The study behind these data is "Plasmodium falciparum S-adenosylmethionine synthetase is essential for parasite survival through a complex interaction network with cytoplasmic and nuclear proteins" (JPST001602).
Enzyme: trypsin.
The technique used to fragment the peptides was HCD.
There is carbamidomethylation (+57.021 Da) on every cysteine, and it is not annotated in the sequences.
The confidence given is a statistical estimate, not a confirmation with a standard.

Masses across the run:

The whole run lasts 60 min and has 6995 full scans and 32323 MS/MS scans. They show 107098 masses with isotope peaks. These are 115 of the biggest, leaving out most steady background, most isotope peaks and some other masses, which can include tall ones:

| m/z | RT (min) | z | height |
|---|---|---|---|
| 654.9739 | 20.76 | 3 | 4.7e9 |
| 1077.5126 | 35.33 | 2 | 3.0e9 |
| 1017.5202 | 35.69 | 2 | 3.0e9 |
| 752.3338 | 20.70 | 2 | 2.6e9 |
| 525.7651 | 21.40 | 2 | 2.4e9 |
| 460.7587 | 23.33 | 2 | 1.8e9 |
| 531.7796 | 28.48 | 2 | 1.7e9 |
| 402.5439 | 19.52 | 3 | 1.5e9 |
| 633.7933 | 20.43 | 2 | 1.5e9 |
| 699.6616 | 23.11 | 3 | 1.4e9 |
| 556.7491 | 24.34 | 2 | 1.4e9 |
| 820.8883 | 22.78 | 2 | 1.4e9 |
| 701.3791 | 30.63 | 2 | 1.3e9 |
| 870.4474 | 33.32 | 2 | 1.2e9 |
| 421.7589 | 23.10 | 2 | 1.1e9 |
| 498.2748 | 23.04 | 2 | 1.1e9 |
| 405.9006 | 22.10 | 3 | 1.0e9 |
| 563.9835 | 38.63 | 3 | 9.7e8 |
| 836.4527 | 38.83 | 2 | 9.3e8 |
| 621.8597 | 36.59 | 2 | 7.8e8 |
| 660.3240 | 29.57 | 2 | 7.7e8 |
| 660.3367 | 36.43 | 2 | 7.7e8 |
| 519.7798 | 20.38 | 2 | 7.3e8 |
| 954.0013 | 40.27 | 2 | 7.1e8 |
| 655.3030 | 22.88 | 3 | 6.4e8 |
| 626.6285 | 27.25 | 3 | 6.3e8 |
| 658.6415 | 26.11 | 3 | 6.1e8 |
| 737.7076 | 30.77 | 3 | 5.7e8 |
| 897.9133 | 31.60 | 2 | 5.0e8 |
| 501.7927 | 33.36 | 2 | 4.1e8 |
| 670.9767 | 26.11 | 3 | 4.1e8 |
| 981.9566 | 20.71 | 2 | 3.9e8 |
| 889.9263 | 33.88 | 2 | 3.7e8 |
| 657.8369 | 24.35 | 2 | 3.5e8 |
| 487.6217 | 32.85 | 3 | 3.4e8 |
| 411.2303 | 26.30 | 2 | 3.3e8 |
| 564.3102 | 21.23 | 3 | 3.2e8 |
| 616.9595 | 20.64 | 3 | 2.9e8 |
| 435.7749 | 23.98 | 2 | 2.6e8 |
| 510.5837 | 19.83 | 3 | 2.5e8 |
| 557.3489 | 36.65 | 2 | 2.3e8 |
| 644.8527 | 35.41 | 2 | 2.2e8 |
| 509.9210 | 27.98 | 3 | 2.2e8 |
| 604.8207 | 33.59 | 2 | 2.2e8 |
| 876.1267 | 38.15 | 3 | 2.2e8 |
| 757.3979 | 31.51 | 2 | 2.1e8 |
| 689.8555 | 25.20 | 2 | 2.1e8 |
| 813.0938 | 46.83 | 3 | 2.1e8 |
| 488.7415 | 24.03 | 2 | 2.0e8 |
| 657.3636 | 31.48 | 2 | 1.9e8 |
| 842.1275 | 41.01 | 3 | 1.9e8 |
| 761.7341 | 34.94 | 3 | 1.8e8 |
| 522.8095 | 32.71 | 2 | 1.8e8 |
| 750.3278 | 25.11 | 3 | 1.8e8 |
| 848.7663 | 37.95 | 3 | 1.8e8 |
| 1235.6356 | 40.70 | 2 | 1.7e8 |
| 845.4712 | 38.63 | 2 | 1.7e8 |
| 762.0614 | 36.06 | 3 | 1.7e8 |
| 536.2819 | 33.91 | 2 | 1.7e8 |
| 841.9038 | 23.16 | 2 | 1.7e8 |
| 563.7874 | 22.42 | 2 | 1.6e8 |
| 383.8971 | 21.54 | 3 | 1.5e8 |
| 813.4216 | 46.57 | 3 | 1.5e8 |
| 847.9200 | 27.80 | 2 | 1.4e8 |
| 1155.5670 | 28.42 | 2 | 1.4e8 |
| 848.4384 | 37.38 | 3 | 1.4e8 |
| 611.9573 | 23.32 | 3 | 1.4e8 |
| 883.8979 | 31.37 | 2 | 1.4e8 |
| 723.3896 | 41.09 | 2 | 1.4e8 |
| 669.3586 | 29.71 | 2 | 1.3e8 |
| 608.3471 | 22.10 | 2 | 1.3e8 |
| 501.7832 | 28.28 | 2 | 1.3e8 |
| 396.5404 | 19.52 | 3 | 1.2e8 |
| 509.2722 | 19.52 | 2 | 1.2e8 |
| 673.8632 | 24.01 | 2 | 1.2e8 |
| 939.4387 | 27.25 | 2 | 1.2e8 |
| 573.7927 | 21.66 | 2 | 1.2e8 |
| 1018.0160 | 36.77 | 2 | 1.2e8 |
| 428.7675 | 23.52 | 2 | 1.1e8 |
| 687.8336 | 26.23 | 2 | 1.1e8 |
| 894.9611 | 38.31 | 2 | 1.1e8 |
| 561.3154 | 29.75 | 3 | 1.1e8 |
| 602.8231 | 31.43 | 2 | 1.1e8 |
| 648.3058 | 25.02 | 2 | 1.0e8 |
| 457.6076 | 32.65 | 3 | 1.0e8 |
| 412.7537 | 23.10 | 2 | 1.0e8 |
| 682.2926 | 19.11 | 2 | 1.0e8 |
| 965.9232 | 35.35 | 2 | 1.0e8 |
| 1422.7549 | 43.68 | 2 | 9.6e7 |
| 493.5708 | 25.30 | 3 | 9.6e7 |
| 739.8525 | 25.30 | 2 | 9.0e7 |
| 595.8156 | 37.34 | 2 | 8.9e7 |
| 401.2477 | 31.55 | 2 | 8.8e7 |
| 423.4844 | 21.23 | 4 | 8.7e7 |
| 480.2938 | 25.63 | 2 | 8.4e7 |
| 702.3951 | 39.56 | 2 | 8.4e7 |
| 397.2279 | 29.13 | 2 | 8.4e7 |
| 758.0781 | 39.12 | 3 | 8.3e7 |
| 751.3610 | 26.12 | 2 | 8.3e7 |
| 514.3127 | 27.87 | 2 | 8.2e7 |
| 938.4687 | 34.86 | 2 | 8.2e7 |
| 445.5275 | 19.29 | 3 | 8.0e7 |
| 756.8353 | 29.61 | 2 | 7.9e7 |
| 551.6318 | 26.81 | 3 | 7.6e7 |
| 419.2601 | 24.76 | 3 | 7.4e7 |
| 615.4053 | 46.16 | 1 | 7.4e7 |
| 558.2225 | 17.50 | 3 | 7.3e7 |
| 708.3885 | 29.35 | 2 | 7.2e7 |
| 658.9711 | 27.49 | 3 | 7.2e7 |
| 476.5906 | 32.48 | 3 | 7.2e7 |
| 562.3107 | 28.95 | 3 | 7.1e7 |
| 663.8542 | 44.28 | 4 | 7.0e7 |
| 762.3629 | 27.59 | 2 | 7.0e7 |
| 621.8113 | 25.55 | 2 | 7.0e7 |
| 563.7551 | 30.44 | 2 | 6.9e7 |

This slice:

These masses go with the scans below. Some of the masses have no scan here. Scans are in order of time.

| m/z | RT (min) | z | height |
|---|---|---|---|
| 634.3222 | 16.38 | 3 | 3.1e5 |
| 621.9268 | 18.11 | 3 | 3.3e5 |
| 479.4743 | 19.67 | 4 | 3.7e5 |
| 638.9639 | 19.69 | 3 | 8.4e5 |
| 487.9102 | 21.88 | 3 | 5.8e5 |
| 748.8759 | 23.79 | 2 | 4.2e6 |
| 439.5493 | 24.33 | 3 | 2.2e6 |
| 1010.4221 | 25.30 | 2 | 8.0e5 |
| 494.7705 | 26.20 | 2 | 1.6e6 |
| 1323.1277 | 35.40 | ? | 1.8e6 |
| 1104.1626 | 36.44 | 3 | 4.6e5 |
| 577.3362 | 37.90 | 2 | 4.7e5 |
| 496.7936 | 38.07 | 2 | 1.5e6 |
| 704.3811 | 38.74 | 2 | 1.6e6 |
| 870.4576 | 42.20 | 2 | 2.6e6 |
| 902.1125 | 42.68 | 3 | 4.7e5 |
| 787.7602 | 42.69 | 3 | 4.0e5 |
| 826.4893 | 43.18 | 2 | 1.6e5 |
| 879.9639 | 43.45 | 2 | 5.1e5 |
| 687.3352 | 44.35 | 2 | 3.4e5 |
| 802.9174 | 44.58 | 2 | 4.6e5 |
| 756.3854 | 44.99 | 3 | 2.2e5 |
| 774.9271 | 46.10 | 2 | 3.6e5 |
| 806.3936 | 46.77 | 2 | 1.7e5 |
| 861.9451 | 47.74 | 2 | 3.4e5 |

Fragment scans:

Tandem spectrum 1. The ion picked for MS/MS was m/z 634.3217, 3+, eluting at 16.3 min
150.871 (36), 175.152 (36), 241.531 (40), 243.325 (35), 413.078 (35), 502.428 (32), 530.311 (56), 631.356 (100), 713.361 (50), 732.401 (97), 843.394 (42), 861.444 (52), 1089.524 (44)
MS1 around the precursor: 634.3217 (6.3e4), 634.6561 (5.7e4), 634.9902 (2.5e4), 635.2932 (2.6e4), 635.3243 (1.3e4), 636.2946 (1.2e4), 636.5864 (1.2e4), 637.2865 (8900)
Marked peaks:
530.311	y4
631.356	y5 +T
732.401	y6 +T
861.444	y7 +E
1089.524	y9 +NN
713.361	b6
Possible identities:
#1 KLDNQNVNNETTQNIR (0.90)

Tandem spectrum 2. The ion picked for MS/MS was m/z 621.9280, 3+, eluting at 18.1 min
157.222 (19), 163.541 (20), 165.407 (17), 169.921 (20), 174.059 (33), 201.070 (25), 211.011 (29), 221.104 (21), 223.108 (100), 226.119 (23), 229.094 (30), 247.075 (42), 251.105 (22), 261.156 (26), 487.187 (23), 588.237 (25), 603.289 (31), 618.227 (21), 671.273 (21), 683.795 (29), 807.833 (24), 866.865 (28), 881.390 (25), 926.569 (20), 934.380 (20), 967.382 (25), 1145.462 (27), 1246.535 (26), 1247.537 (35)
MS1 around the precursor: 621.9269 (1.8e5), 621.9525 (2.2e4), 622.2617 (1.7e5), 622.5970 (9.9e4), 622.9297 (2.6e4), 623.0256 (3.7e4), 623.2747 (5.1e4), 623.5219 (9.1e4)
Marked peaks:
261.156	y2 +NK
603.289	y5 +NNN
1246.535	y10
866.865	y14++
247.075	b2 +MD
618.227	b5 +AYH
683.795	y11-NH3++
1247.537	y10 13C
Possible identities:
#1 MDAYHTTYDYNNNNK (0.90)

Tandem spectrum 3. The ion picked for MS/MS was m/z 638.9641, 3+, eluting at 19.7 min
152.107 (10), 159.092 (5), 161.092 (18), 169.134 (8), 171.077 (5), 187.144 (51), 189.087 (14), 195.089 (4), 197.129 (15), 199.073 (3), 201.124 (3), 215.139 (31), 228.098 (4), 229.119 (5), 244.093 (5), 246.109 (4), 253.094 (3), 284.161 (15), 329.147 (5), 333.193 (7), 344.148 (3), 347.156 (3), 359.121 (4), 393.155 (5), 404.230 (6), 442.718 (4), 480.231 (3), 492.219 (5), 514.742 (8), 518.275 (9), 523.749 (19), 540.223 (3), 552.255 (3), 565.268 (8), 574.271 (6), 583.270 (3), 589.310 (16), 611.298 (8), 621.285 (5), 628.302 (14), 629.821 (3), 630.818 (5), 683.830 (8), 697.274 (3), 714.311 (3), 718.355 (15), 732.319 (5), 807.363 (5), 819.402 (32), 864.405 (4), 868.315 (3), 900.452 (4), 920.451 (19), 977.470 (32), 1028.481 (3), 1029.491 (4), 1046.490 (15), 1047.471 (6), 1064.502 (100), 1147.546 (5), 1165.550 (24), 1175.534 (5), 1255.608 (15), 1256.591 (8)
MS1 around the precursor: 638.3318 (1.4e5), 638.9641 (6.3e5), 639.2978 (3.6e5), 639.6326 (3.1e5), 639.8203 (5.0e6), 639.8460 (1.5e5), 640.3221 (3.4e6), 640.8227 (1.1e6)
Marked peaks:
900.452	y7
1029.491	y8 +E
1255.608	y10 +PE
628.302	y10++
807.363	y13++ +DDQ
189.087	b2 +ST
683.830	y11-NH3++
171.077	b2-H2O
284.161	b3-H2O
161.092	a2
Possible identities:
#1 STLDDQPEEDMHEIKK (0.90)

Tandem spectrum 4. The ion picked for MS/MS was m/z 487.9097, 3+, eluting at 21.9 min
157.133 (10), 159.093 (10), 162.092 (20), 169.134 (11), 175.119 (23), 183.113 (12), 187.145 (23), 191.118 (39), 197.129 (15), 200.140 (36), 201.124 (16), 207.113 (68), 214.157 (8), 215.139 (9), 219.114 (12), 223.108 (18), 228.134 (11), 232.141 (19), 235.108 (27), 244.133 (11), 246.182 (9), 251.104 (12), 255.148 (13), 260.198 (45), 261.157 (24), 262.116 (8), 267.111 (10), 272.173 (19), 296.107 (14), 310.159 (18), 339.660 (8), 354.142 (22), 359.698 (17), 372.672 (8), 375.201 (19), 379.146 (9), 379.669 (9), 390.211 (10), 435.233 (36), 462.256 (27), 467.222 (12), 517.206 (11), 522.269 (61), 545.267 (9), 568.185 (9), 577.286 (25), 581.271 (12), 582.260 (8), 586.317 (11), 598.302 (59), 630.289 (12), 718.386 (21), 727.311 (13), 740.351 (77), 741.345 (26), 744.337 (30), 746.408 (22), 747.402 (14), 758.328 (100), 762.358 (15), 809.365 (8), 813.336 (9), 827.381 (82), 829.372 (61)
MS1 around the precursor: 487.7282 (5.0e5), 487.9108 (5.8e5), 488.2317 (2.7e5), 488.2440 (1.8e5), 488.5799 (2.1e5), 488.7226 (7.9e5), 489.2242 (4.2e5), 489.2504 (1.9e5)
Marked peaks:
261.157	y2 +NK
375.201	y3 +N
522.269	y4 +F
718.386	y6 +PV
359.698	y6++
251.104	b2 +YS
517.206	b4 +EH
630.289	b5 +I
744.337	b6 +N
372.672	b6++
244.133	y2-NH3
727.311	b6-NH3
223.108	a2
Possible identities:
#1 YSEHINPVFNNK (0.99)
Probable co-eluting peptide: FACYYPR, charge 2, m/z 488.72; its peaks: y1 175.119, b2 219.114, y2 272.173, b3 379.146, y3 435.233, y4 598.302, y5 758.328, y6 829.372

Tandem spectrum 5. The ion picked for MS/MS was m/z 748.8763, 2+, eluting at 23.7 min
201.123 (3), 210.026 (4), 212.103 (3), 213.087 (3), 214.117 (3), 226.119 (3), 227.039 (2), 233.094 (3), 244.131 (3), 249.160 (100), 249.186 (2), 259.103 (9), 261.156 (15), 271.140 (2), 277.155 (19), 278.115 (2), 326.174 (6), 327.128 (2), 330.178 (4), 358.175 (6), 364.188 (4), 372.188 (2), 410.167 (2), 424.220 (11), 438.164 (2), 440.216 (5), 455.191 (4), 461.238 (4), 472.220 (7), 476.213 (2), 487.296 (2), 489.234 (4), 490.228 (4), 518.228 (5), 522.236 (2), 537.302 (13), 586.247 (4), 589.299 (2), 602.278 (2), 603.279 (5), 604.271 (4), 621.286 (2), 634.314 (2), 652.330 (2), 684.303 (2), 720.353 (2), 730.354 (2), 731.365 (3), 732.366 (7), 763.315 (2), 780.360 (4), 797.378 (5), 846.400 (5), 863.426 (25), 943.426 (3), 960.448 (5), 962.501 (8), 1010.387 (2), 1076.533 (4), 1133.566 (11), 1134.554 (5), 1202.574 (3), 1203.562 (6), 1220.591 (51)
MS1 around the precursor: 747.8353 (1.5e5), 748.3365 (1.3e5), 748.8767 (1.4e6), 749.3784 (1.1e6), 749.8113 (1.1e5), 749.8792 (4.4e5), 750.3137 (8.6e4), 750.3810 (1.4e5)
Marked peaks:
261.156	y2 +NK
424.220	y3 +Y
537.302	y4 +L
652.330	y5 +D
863.426	y7 +NP
962.501	y8 +V
1076.533	y9 +N
1133.566	y10 +G
1220.591	y11 +S
277.155	b2 +YI
364.188	b3 +S
634.314	b6 +GNV
960.448	b9 +NPD
244.131	y2-NH3
731.365	y6-H2O
732.366	y6-NH3
846.400	y7-NH3
1202.574	y11-H2O
1203.562	y11-NH3
602.278	y11-NH3++
518.228	b5-NH3
730.354	b7-H2O
943.426	b9-NH3
249.160	a2
201.123	int IS
212.103	int NP
213.087	int PD
214.117	int NV
259.103	int SGN
271.140	int GNV
278.115	int YN
326.174	int PDL
327.128	int NPD
358.175	int SGNV
372.188	int ISGN
440.216	int NPDL
489.234	int PDLY
603.279	int PDLYN
Possible identities:
#1 YISGNVNPDLYNK (0.99)

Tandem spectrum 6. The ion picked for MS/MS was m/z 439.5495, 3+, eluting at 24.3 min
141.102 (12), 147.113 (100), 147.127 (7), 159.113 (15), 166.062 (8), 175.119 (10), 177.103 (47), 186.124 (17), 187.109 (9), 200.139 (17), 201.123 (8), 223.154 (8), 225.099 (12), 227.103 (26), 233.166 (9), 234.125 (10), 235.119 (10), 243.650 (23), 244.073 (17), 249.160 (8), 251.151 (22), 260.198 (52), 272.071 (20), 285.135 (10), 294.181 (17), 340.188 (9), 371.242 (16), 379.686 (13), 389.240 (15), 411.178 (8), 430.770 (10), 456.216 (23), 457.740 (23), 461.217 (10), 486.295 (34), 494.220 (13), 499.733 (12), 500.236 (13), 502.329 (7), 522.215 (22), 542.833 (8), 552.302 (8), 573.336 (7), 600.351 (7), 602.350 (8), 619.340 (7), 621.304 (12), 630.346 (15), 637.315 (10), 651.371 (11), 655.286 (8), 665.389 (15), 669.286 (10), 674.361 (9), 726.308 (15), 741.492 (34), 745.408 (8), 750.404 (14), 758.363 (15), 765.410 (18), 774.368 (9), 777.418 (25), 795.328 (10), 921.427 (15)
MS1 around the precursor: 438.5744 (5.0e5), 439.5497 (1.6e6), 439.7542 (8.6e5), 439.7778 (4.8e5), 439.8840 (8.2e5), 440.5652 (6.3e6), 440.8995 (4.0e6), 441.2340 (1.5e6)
Marked peaks:
147.113	y1 +K
260.198	y2 +I
389.240	y3 +E
486.295	y4 +P
243.650	y4++
630.346	y6 +GS
777.418	y7 +F
457.740	y8++ +H
272.071	b2-H2O
522.215	b4-H2O
669.286	b5-H2O
726.308	b6-H2O
340.188	int PEI
411.178	int CLH
Possible identities:
#1 ECLHFGSPEIK (0.99)

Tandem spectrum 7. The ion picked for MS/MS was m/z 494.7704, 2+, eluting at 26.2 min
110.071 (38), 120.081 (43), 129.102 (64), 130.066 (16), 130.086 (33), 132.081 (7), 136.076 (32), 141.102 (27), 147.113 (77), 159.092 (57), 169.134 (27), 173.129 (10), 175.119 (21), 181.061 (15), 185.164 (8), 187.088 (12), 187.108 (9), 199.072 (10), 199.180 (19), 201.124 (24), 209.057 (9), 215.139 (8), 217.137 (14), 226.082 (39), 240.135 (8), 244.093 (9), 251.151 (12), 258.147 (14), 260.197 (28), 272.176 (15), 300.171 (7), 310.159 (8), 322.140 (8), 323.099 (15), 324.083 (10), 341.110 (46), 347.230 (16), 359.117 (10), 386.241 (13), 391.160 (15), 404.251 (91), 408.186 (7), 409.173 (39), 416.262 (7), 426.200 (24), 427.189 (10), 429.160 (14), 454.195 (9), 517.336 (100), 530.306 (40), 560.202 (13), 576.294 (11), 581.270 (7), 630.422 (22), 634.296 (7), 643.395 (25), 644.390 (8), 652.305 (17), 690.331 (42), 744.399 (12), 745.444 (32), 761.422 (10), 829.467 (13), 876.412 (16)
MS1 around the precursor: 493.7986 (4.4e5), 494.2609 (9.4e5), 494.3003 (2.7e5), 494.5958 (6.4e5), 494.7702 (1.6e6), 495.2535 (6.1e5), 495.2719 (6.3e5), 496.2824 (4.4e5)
Marked peaks:
147.113	y1 +K
260.197	y2 +L
347.230	y3 +S
404.251	y4 +G
517.336	y5 +I
630.422	y6 +I
745.444	y7 +D
244.093	b2 +EN
359.117	b3 +D
129.102	y1-H2O
130.086	y1-NH3
386.241	y4-H2O
226.082	b2-H2O
341.110	b3-H2O
454.195	b4-H2O
240.135	int IGS-H2O
258.147	int IGS
Possible identities:
#1 ENDIIGSLK (0.99)

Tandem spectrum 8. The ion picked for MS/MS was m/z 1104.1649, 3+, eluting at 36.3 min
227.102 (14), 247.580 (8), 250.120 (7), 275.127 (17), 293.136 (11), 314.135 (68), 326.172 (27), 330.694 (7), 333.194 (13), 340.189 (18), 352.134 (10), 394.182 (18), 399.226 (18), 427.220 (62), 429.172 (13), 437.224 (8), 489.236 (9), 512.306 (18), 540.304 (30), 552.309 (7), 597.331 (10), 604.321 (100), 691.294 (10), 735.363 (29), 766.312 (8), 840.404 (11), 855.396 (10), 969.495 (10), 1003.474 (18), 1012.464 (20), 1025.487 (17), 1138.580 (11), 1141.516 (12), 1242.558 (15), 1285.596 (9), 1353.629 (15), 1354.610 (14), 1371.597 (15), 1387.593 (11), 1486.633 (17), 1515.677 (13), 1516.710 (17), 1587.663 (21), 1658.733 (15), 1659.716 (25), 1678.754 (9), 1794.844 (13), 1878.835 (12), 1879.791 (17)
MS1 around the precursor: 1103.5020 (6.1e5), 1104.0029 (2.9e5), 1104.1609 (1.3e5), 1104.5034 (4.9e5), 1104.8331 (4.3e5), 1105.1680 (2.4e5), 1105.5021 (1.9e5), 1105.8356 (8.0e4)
Marked peaks:
293.136	y2 +HH
394.182	y3 +T
604.321	y5 +PL
735.363	y6 +M
1012.464	y8 +NY
1141.516	y9 +E
1242.558	y10 +T
1371.597	y11 +E
1486.633	y12 +D
1587.663	y13 +T
1658.733	y14 +A
314.135	b3 +SPE
427.220	b4 +L
540.304	b5 +I
597.331	b6 +G
840.404	b9 +AGD
1025.487	b11 +QG
1138.580	b12 +I
1285.596	b13 +M(+15.99)
275.127	y2-H2O
399.226	a4
512.306	a5
227.102	int PE
340.189	int PEL
352.134	int M(+15.99)FG
Possible identities:
#1 SPELIGAGDQGIM(+15.99)FGYATDETENYMPLTHH (0.99)

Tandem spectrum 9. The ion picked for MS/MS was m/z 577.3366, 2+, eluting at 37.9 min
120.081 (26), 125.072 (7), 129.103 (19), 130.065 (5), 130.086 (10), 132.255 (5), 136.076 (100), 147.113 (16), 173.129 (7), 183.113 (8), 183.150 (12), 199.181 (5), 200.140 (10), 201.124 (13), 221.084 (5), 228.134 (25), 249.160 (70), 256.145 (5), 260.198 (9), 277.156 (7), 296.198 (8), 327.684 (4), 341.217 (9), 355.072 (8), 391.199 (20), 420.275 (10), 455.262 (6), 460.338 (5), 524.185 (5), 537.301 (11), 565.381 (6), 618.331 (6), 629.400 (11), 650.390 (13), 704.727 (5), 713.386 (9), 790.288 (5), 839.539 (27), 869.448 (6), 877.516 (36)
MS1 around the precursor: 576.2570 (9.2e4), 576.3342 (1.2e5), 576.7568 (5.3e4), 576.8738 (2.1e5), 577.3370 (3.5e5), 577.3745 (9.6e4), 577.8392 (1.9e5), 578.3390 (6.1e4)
Marked peaks:
147.113	y1 +K
260.198	y2 +L
537.301	y4 +NY
650.390	y5 +I
877.516	y7 +NL
277.156	b2 +YI
391.199	b3 +N
129.103	y1-H2O
130.086	y1-NH3
249.160	a2
200.140	int IN-CO
228.134	int IN
341.217	int INL
455.262	int NLIN
136.076	Y immonium
Possible identities:
#1 YINLINYLK (0.99)

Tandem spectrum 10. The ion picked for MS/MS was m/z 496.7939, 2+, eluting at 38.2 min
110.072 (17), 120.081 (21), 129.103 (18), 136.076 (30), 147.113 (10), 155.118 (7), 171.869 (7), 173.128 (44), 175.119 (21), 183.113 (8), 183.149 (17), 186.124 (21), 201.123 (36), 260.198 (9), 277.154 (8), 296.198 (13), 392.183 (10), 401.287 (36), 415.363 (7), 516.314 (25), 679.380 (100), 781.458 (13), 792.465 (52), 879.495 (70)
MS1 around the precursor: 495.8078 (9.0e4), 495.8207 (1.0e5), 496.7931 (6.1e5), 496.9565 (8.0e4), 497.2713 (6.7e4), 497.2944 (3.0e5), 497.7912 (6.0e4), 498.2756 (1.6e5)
Marked peaks:
175.119	y1 +R
401.287	y3 +II
516.314	y4 +D
679.380	y5 +Y
792.465	y6 +I
879.495	y7 +S
201.123	b2 +LS
183.113	b2-H2O
296.198	b3-H2O
173.128	a2
277.154	int IY
392.183	int IYD
136.076	Y immonium
Possible identities:
#1 LSIYDIIR (0.99)

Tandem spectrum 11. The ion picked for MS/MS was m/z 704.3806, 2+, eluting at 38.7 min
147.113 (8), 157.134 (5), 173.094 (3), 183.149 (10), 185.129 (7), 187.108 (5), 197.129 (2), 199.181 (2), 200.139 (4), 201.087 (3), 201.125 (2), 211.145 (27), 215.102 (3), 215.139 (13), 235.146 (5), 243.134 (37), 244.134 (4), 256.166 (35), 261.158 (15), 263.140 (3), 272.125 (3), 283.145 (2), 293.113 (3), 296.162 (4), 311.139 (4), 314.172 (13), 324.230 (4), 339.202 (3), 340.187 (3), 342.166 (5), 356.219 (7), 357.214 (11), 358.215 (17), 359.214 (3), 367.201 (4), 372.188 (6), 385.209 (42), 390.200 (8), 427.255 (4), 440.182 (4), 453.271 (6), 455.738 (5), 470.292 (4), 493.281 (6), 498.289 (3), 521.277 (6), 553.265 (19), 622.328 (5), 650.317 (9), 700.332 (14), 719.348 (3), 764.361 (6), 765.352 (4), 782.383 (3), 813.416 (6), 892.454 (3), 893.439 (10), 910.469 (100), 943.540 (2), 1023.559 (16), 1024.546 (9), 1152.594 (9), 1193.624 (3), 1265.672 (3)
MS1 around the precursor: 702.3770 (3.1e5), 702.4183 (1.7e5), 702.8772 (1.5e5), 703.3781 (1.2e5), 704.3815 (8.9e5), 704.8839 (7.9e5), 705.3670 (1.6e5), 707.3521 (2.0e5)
Marked peaks:
147.113	y1 +K
261.158	y2 +N
390.200	y3 +E
553.265	y4 +Y
700.332	y5 +F
813.416	y6 +L
910.469	y7 +P
455.738	y7++
1023.559	y8 +I
1152.594	y9 +E
1265.672	y10 +L
256.166	b3 +AAL
385.209	b4 +E
498.289	b5 +I
372.188	y3-H2O
892.454	y7-H2O
893.439	y7-NH3
367.201	b4-H2O
357.214	a4
157.134	int AL-CO
183.149	int IP-CO
185.129	int AL
211.145	int IP
215.139	int LE-CO
243.134	int LE
283.145	int FY-CO
293.113	int YE
296.162	int ALE-H2O
311.139	int FY
314.172	int ALE
324.230	int IPL
340.187	int EIP
356.219	int LEI
358.215	int PLF
427.255	int ALEI
440.182	int FYE
453.271	int LEIP
521.277	int PLFY
650.317	int PLFYE
764.361	int PLFYEN
Possible identities:
#1 AALEIPLFYENK (0.99)

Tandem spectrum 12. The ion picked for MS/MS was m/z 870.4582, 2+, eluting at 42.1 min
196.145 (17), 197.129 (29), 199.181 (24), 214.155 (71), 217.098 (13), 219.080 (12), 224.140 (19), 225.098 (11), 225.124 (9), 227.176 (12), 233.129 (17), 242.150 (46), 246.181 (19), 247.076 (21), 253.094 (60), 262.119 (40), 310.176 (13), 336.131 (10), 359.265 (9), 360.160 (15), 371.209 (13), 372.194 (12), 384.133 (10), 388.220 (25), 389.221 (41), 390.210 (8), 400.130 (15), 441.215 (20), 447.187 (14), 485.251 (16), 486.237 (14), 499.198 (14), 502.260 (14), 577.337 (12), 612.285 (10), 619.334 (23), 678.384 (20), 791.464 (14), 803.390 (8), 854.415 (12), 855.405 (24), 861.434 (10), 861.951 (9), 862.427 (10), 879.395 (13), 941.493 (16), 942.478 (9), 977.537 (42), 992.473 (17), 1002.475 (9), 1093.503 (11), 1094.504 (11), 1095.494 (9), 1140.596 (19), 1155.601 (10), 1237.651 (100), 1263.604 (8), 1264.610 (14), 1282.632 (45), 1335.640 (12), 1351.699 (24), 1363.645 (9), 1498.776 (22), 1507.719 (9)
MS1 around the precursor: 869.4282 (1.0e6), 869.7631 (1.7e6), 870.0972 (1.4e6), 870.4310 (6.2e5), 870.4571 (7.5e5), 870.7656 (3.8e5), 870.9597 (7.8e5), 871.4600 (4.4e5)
Marked peaks:
246.181	y2 +VK
359.265	y3 +I
577.337	y5 +SM
678.384	y6 +T
791.464	y7 +I
977.537	y9 +GE
1140.596	y10 +Y
1237.651	y11 +P
619.334	y11++
1351.699	y12 +N
1498.776	y13 +F
242.150	b2 +QL
389.221	b3 +F
224.140	b2-H2O
225.124	b2-NH3
371.209	b3-H2O
372.194	b3-NH3
485.251	b4-H2O
486.237	b4-NH3
1363.645	b12-H2O
214.155	a2
861.951	precursor-NH3++
219.080	int SM
262.119	int FN
447.187	int PYGE
Possible identities:
#1 QLFNPYGEITSMIVK (0.99)
Probable co-eluting peptide: DHM(+15.99)VLLEFVTAAGITHGMDELYK, charge 3, m/z 869.43; its peaks: b2 253.094, y2 310.176, b3 400.130, b4 499.198, b5 612.285, y9 1093.503, y11 1263.604

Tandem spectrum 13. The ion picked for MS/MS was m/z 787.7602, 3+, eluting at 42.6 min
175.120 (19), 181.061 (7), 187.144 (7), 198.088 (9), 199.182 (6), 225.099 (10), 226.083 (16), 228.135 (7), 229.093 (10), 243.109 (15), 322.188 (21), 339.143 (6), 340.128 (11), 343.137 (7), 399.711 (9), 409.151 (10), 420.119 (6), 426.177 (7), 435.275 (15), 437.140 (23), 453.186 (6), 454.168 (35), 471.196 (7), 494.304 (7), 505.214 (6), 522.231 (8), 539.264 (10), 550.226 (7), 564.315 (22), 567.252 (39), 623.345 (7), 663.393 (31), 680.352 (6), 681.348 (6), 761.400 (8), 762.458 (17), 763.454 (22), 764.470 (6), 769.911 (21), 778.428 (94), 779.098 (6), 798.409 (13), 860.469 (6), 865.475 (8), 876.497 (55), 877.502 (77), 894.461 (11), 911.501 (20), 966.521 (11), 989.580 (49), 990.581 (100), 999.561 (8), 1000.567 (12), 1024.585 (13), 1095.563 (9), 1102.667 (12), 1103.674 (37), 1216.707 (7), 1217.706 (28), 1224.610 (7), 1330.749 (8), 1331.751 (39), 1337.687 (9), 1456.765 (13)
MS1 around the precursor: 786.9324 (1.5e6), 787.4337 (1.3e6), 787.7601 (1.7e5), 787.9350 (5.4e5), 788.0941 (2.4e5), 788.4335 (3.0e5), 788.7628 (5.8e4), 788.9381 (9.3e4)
Marked peaks:
494.304	y4
623.345	y5 +E
865.475	y7 +EI
966.521	y8 +T
1095.563	y9 +E
1224.610	y10 +E
1337.687	y11 +I
798.409	b7
399.711	b7++
911.501	b8 +L
1024.585	b9 +I
Possible identities:
#1 KIDVNNNLIIEETEIESFLK (0.90)

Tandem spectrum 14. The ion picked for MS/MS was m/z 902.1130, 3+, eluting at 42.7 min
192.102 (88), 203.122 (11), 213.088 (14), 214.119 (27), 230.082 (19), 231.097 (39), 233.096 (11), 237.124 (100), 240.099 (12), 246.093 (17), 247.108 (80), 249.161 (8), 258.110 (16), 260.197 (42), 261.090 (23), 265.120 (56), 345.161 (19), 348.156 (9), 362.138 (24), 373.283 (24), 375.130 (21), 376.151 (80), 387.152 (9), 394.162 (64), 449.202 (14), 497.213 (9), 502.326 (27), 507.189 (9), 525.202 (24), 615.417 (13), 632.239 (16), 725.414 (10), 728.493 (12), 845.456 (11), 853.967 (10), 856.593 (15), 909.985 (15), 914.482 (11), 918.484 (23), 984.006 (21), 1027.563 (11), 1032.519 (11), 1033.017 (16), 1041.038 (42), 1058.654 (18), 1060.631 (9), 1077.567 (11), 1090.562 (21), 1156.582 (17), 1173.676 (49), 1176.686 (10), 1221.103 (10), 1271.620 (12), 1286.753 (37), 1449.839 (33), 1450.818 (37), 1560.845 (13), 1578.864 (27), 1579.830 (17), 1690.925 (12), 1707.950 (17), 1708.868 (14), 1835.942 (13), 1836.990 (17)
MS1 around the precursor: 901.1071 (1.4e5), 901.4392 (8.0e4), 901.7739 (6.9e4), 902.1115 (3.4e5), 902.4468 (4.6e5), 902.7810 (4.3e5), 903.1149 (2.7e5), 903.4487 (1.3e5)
Marked peaks:
260.197	y2 +LK
373.283	y3 +L
502.326	y4 +E
615.417	y5 +I
728.493	y6 +L
856.593	y7 +K
1058.654	y9 +SD
1173.676	y10 +D
1286.753	y11 +L
1449.839	y12 +Y
725.414	y12++
1578.864	y13 +E
853.967	y14++ +Q
918.484	y15++ +E
984.006	y16++ +M
1041.038	y17++ +N
1090.562	y18++ +V
265.120	b2 +YT
394.162	b3 +E
525.202	b4 +M
1560.845	y13-H2O
845.456	y14-NH3++
909.985	y15-NH3++
1032.519	y17-NH3++
247.108	b2-H2O
376.151	b3-H2O
507.189	b4-H2O
237.124	a2
213.088	int TE-H2O
214.119	int VN
231.097	int TE
233.096	int EM-CO
240.099	int EQ-H2O
246.093	int NM
258.110	int EQ
261.090	int EM
345.161	int MVN
362.138	int TEM
387.152	int EQE
1033.017	y17-NH3++ 13C
Possible identities:
#1 YTEMVNMEQEYLDSDKLIELLK (0.99)

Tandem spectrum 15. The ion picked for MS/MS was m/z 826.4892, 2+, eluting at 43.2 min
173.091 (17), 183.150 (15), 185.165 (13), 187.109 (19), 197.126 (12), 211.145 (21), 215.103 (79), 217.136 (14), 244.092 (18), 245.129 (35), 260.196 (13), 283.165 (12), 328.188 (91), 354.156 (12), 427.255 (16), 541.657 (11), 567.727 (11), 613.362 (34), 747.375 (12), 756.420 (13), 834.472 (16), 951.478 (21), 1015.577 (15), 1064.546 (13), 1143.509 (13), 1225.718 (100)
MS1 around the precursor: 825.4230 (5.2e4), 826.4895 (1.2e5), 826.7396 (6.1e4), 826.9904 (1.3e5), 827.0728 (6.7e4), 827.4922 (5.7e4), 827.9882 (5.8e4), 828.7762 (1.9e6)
Marked peaks:
260.196	y2 +IK
1015.577	y9
1225.718	y11 +PL
613.362	y11++
215.103	b2 +DV
328.188	b3 +L
427.255	b4 +V
756.420	y7-NH3
187.109	a2
183.150	int PL-CO
211.145	int PL
Possible identities:
#1 DVLVPLLEQASINIK (0.90)

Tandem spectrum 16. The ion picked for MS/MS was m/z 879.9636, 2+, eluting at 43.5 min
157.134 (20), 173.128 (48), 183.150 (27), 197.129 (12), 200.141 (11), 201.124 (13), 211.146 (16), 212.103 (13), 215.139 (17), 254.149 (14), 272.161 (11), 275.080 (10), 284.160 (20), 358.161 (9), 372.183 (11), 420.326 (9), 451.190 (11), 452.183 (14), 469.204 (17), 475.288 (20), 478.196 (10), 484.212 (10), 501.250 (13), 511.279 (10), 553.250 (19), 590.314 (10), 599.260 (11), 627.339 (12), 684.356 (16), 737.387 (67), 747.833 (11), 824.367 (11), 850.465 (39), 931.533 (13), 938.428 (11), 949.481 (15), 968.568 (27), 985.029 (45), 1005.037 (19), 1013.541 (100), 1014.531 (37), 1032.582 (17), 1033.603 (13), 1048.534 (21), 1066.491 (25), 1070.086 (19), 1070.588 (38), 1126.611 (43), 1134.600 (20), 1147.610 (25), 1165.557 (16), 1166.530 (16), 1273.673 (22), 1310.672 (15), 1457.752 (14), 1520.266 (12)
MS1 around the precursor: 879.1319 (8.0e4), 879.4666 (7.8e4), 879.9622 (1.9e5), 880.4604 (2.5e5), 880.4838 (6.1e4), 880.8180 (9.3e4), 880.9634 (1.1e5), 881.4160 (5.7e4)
Marked peaks:
475.288	y4
590.314	y5 +D
737.387	y6 +F
850.465	y7 +I
1013.541	y8 +Y
1126.611	y9 +L
1273.673	y10 +F
201.124	b2 +SL
372.183	b4 +GN
469.204	b5-NH3
173.128	a2
478.196	int FDTN
Possible identities:
#1 SLGNNFLYIFDTNIK (0.99)

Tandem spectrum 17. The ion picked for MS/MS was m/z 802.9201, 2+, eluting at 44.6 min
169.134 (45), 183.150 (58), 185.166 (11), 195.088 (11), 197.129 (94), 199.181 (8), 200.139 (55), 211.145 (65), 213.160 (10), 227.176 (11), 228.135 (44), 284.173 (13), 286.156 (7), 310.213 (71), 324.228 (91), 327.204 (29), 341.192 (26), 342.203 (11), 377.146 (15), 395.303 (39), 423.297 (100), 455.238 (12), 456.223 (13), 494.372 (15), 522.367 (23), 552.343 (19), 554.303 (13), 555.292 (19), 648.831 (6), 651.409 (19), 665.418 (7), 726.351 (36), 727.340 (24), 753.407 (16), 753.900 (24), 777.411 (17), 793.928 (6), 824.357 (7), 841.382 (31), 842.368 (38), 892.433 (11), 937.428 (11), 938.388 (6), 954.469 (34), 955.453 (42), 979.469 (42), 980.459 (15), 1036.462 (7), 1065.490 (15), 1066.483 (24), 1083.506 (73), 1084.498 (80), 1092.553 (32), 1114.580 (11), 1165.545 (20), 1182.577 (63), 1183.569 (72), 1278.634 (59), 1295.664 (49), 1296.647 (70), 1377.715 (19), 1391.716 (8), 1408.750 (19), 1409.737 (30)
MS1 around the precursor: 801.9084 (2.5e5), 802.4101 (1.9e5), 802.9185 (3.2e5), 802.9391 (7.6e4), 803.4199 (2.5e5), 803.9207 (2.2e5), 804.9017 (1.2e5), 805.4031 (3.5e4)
Marked peaks:
777.411	y6
892.433	y7 +D
979.469	y8 +S
1092.553	y9 +I
1278.634	y10 +W
1377.715	y11 +V
228.135	b2 +NI
327.204	b3 +V
200.139	a2
Possible identities:
#1 NIVWISDMILMNR (0.99)

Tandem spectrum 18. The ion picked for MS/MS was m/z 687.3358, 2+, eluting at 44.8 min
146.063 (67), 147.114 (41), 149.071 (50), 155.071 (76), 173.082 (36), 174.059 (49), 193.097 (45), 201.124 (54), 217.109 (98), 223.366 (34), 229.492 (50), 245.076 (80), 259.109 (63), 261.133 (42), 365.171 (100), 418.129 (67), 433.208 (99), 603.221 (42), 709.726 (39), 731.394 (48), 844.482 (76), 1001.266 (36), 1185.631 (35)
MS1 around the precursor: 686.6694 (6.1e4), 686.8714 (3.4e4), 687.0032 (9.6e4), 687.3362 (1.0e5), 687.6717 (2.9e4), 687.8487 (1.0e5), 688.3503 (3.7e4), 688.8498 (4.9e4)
Marked peaks: none
Possible identities: unknown

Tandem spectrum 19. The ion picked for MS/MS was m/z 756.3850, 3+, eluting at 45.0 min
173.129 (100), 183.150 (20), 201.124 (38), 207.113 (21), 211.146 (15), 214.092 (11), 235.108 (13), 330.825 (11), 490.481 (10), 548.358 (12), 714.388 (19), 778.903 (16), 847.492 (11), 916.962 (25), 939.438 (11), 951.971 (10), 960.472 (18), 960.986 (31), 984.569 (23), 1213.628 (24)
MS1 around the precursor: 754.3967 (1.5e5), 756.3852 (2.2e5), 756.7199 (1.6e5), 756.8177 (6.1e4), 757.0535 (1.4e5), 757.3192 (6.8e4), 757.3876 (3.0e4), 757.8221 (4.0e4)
Marked peaks:
548.358	y4
847.492	y7 +DAL
984.569	y8 +H
1213.628	y10 +ND
714.388	y12++ +TL
778.903	y13++ +E
916.962	y15++ +FE
960.472	y16++ +S
201.124	b2 +SL
951.971	y16-NH3++
173.129	a2
207.113	int FS-CO
235.108	int FS
Possible identities:
#1 SLFSFEETLNDHDALLLFR (0.99)

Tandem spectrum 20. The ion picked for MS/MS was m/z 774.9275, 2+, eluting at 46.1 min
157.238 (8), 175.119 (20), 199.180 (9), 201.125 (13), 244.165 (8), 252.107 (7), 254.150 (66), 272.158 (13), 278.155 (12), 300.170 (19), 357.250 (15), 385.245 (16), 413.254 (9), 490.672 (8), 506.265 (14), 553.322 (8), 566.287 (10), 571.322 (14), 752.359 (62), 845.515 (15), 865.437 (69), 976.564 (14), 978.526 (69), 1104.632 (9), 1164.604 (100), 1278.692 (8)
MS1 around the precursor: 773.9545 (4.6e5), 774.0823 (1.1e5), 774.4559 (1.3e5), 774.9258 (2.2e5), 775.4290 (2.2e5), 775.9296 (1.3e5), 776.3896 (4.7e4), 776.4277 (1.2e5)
Marked peaks:
175.119	y1 +R
566.287	y4 +YVE
752.359	y6 +GE
865.437	y7 +I
978.526	y8 +I
1164.604	y9 +W
272.158	b3 +ASL
385.245	b4 +I
571.322	b5 +W
254.150	b3-H2O
553.322	b5-H2O
244.165	a3
357.250	a4
201.125	int SL
300.170	int IW
413.254	int LIW
Possible identities:
#1 ASLIWIIGEYVER (0.99)

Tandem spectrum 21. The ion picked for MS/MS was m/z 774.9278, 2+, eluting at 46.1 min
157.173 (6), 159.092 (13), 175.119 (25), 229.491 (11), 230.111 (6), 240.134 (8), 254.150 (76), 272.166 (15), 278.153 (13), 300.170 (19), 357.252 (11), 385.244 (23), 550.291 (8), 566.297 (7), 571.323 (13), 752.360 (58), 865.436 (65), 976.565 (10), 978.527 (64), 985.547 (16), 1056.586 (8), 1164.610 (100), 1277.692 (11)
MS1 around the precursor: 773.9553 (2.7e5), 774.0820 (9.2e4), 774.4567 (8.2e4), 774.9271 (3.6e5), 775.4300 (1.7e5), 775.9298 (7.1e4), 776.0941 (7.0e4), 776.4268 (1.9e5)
Same precursor as scan 20 and at about the same time. Shared peaks include scan 20's b4, b5, y1, y4, y6, y7, y8 and y9.
Marked peaks:
175.119	y1 +R
566.297	y4 +YVE
752.360	y6 +GE
865.436	y7 +I
978.527	y8 +I
1164.610	y9 +W
1277.692	y10 +I
385.244	b4
571.323	b5 +W
254.150	b3-H2O
357.252	a4
300.170	int IW
159.092	W immonium
Possible identities:
#1 ASLIWIIGEYVER (0.99)

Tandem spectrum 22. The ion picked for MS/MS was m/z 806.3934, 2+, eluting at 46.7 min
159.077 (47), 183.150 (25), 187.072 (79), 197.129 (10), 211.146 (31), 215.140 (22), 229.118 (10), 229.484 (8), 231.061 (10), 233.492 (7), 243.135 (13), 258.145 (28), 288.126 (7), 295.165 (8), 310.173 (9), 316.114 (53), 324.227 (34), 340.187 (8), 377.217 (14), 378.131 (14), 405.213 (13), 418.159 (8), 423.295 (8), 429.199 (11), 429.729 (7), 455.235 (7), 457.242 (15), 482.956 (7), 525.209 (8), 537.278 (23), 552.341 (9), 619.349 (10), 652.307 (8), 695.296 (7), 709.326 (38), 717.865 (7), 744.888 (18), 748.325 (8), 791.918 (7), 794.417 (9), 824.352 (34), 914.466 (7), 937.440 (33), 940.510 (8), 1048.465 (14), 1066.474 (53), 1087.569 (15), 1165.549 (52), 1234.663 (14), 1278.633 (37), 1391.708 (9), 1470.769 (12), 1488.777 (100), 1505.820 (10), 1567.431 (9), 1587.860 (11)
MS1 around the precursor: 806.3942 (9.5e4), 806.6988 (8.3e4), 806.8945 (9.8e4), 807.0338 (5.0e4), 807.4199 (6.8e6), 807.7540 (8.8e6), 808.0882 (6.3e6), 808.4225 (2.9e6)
Marked peaks:
310.173	y2 +YK
457.242	y3 +F
940.510	y7
1087.569	y8 +F
1234.663	y9 +F
231.061	b2 +DD
378.131	b3 +F
Possible identities:
#1 DDFFFEQLIFYK (0.90)

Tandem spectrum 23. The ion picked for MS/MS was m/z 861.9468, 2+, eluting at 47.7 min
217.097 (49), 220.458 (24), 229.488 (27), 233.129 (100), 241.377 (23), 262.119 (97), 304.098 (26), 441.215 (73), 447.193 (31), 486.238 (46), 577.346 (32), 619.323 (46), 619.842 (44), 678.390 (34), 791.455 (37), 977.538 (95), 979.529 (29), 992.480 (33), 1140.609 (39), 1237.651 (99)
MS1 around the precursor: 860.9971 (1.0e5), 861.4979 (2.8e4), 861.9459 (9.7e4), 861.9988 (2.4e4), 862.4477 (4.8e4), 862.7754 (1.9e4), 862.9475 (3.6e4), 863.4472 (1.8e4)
Against scan 12, the neutral mass is about 17.02 Da lighter. The peaks in common include that scan's y5, y6, y7, y9, y10, y11 and y11++.
Marked peaks:
577.346	y5
678.390	y6 +T
791.455	y7 +I
977.538	y9 +GE
1140.609	y10 +Y
1237.651	y11 +P
619.323	y11++
486.238	b4
262.119	int FN
447.193	int PYGE
Possible identities:
#1 (-17.03)-QLFNPYGEITSMIVK (0.90)

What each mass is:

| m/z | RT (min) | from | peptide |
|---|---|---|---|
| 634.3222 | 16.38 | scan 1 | KLDNQNVNNETTQNIR |
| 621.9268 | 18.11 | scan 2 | MDAYHTTYDYNNNNK |
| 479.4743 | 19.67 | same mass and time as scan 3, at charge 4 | STLDDQPEEDMHEIKK |
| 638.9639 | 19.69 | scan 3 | STLDDQPEEDMHEIKK |
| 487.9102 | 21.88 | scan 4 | YSEHINPVFNNK |
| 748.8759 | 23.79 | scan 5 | YISGNVNPDLYNK |
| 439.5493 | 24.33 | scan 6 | ECLHFGSPEIK |
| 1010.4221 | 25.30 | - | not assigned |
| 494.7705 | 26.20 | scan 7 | ENDIIGSLK |
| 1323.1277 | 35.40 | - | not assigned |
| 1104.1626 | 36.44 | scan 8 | SPELIGAGDQGIM(+15.99)FGYATDETENYMPLTHH |
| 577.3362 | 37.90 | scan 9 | YINLINYLK |
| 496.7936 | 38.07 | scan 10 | LSIYDIIR |
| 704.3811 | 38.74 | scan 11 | AALEIPLFYENK |
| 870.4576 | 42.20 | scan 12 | QLFNPYGEITSMIVK |
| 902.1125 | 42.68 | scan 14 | YTEMVNMEQEYLDSDKLIELLK |
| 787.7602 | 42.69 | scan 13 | KIDVNNNLIIEETEIESFLK |
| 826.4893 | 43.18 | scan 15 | DVLVPLLEQASINIK |
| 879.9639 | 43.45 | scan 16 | SLGNNFLYIFDTNIK |
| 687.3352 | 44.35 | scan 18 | not assigned |
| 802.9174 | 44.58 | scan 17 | NIVWISDMILMNR |
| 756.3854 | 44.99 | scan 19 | SLFSFEETLNDHDALLLFR |
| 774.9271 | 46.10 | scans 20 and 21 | ASLIWIIGEYVER |
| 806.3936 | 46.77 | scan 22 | DDFFFEQLIFYK |
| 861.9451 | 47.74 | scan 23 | (-17.03)-QLFNPYGEITSMIVK |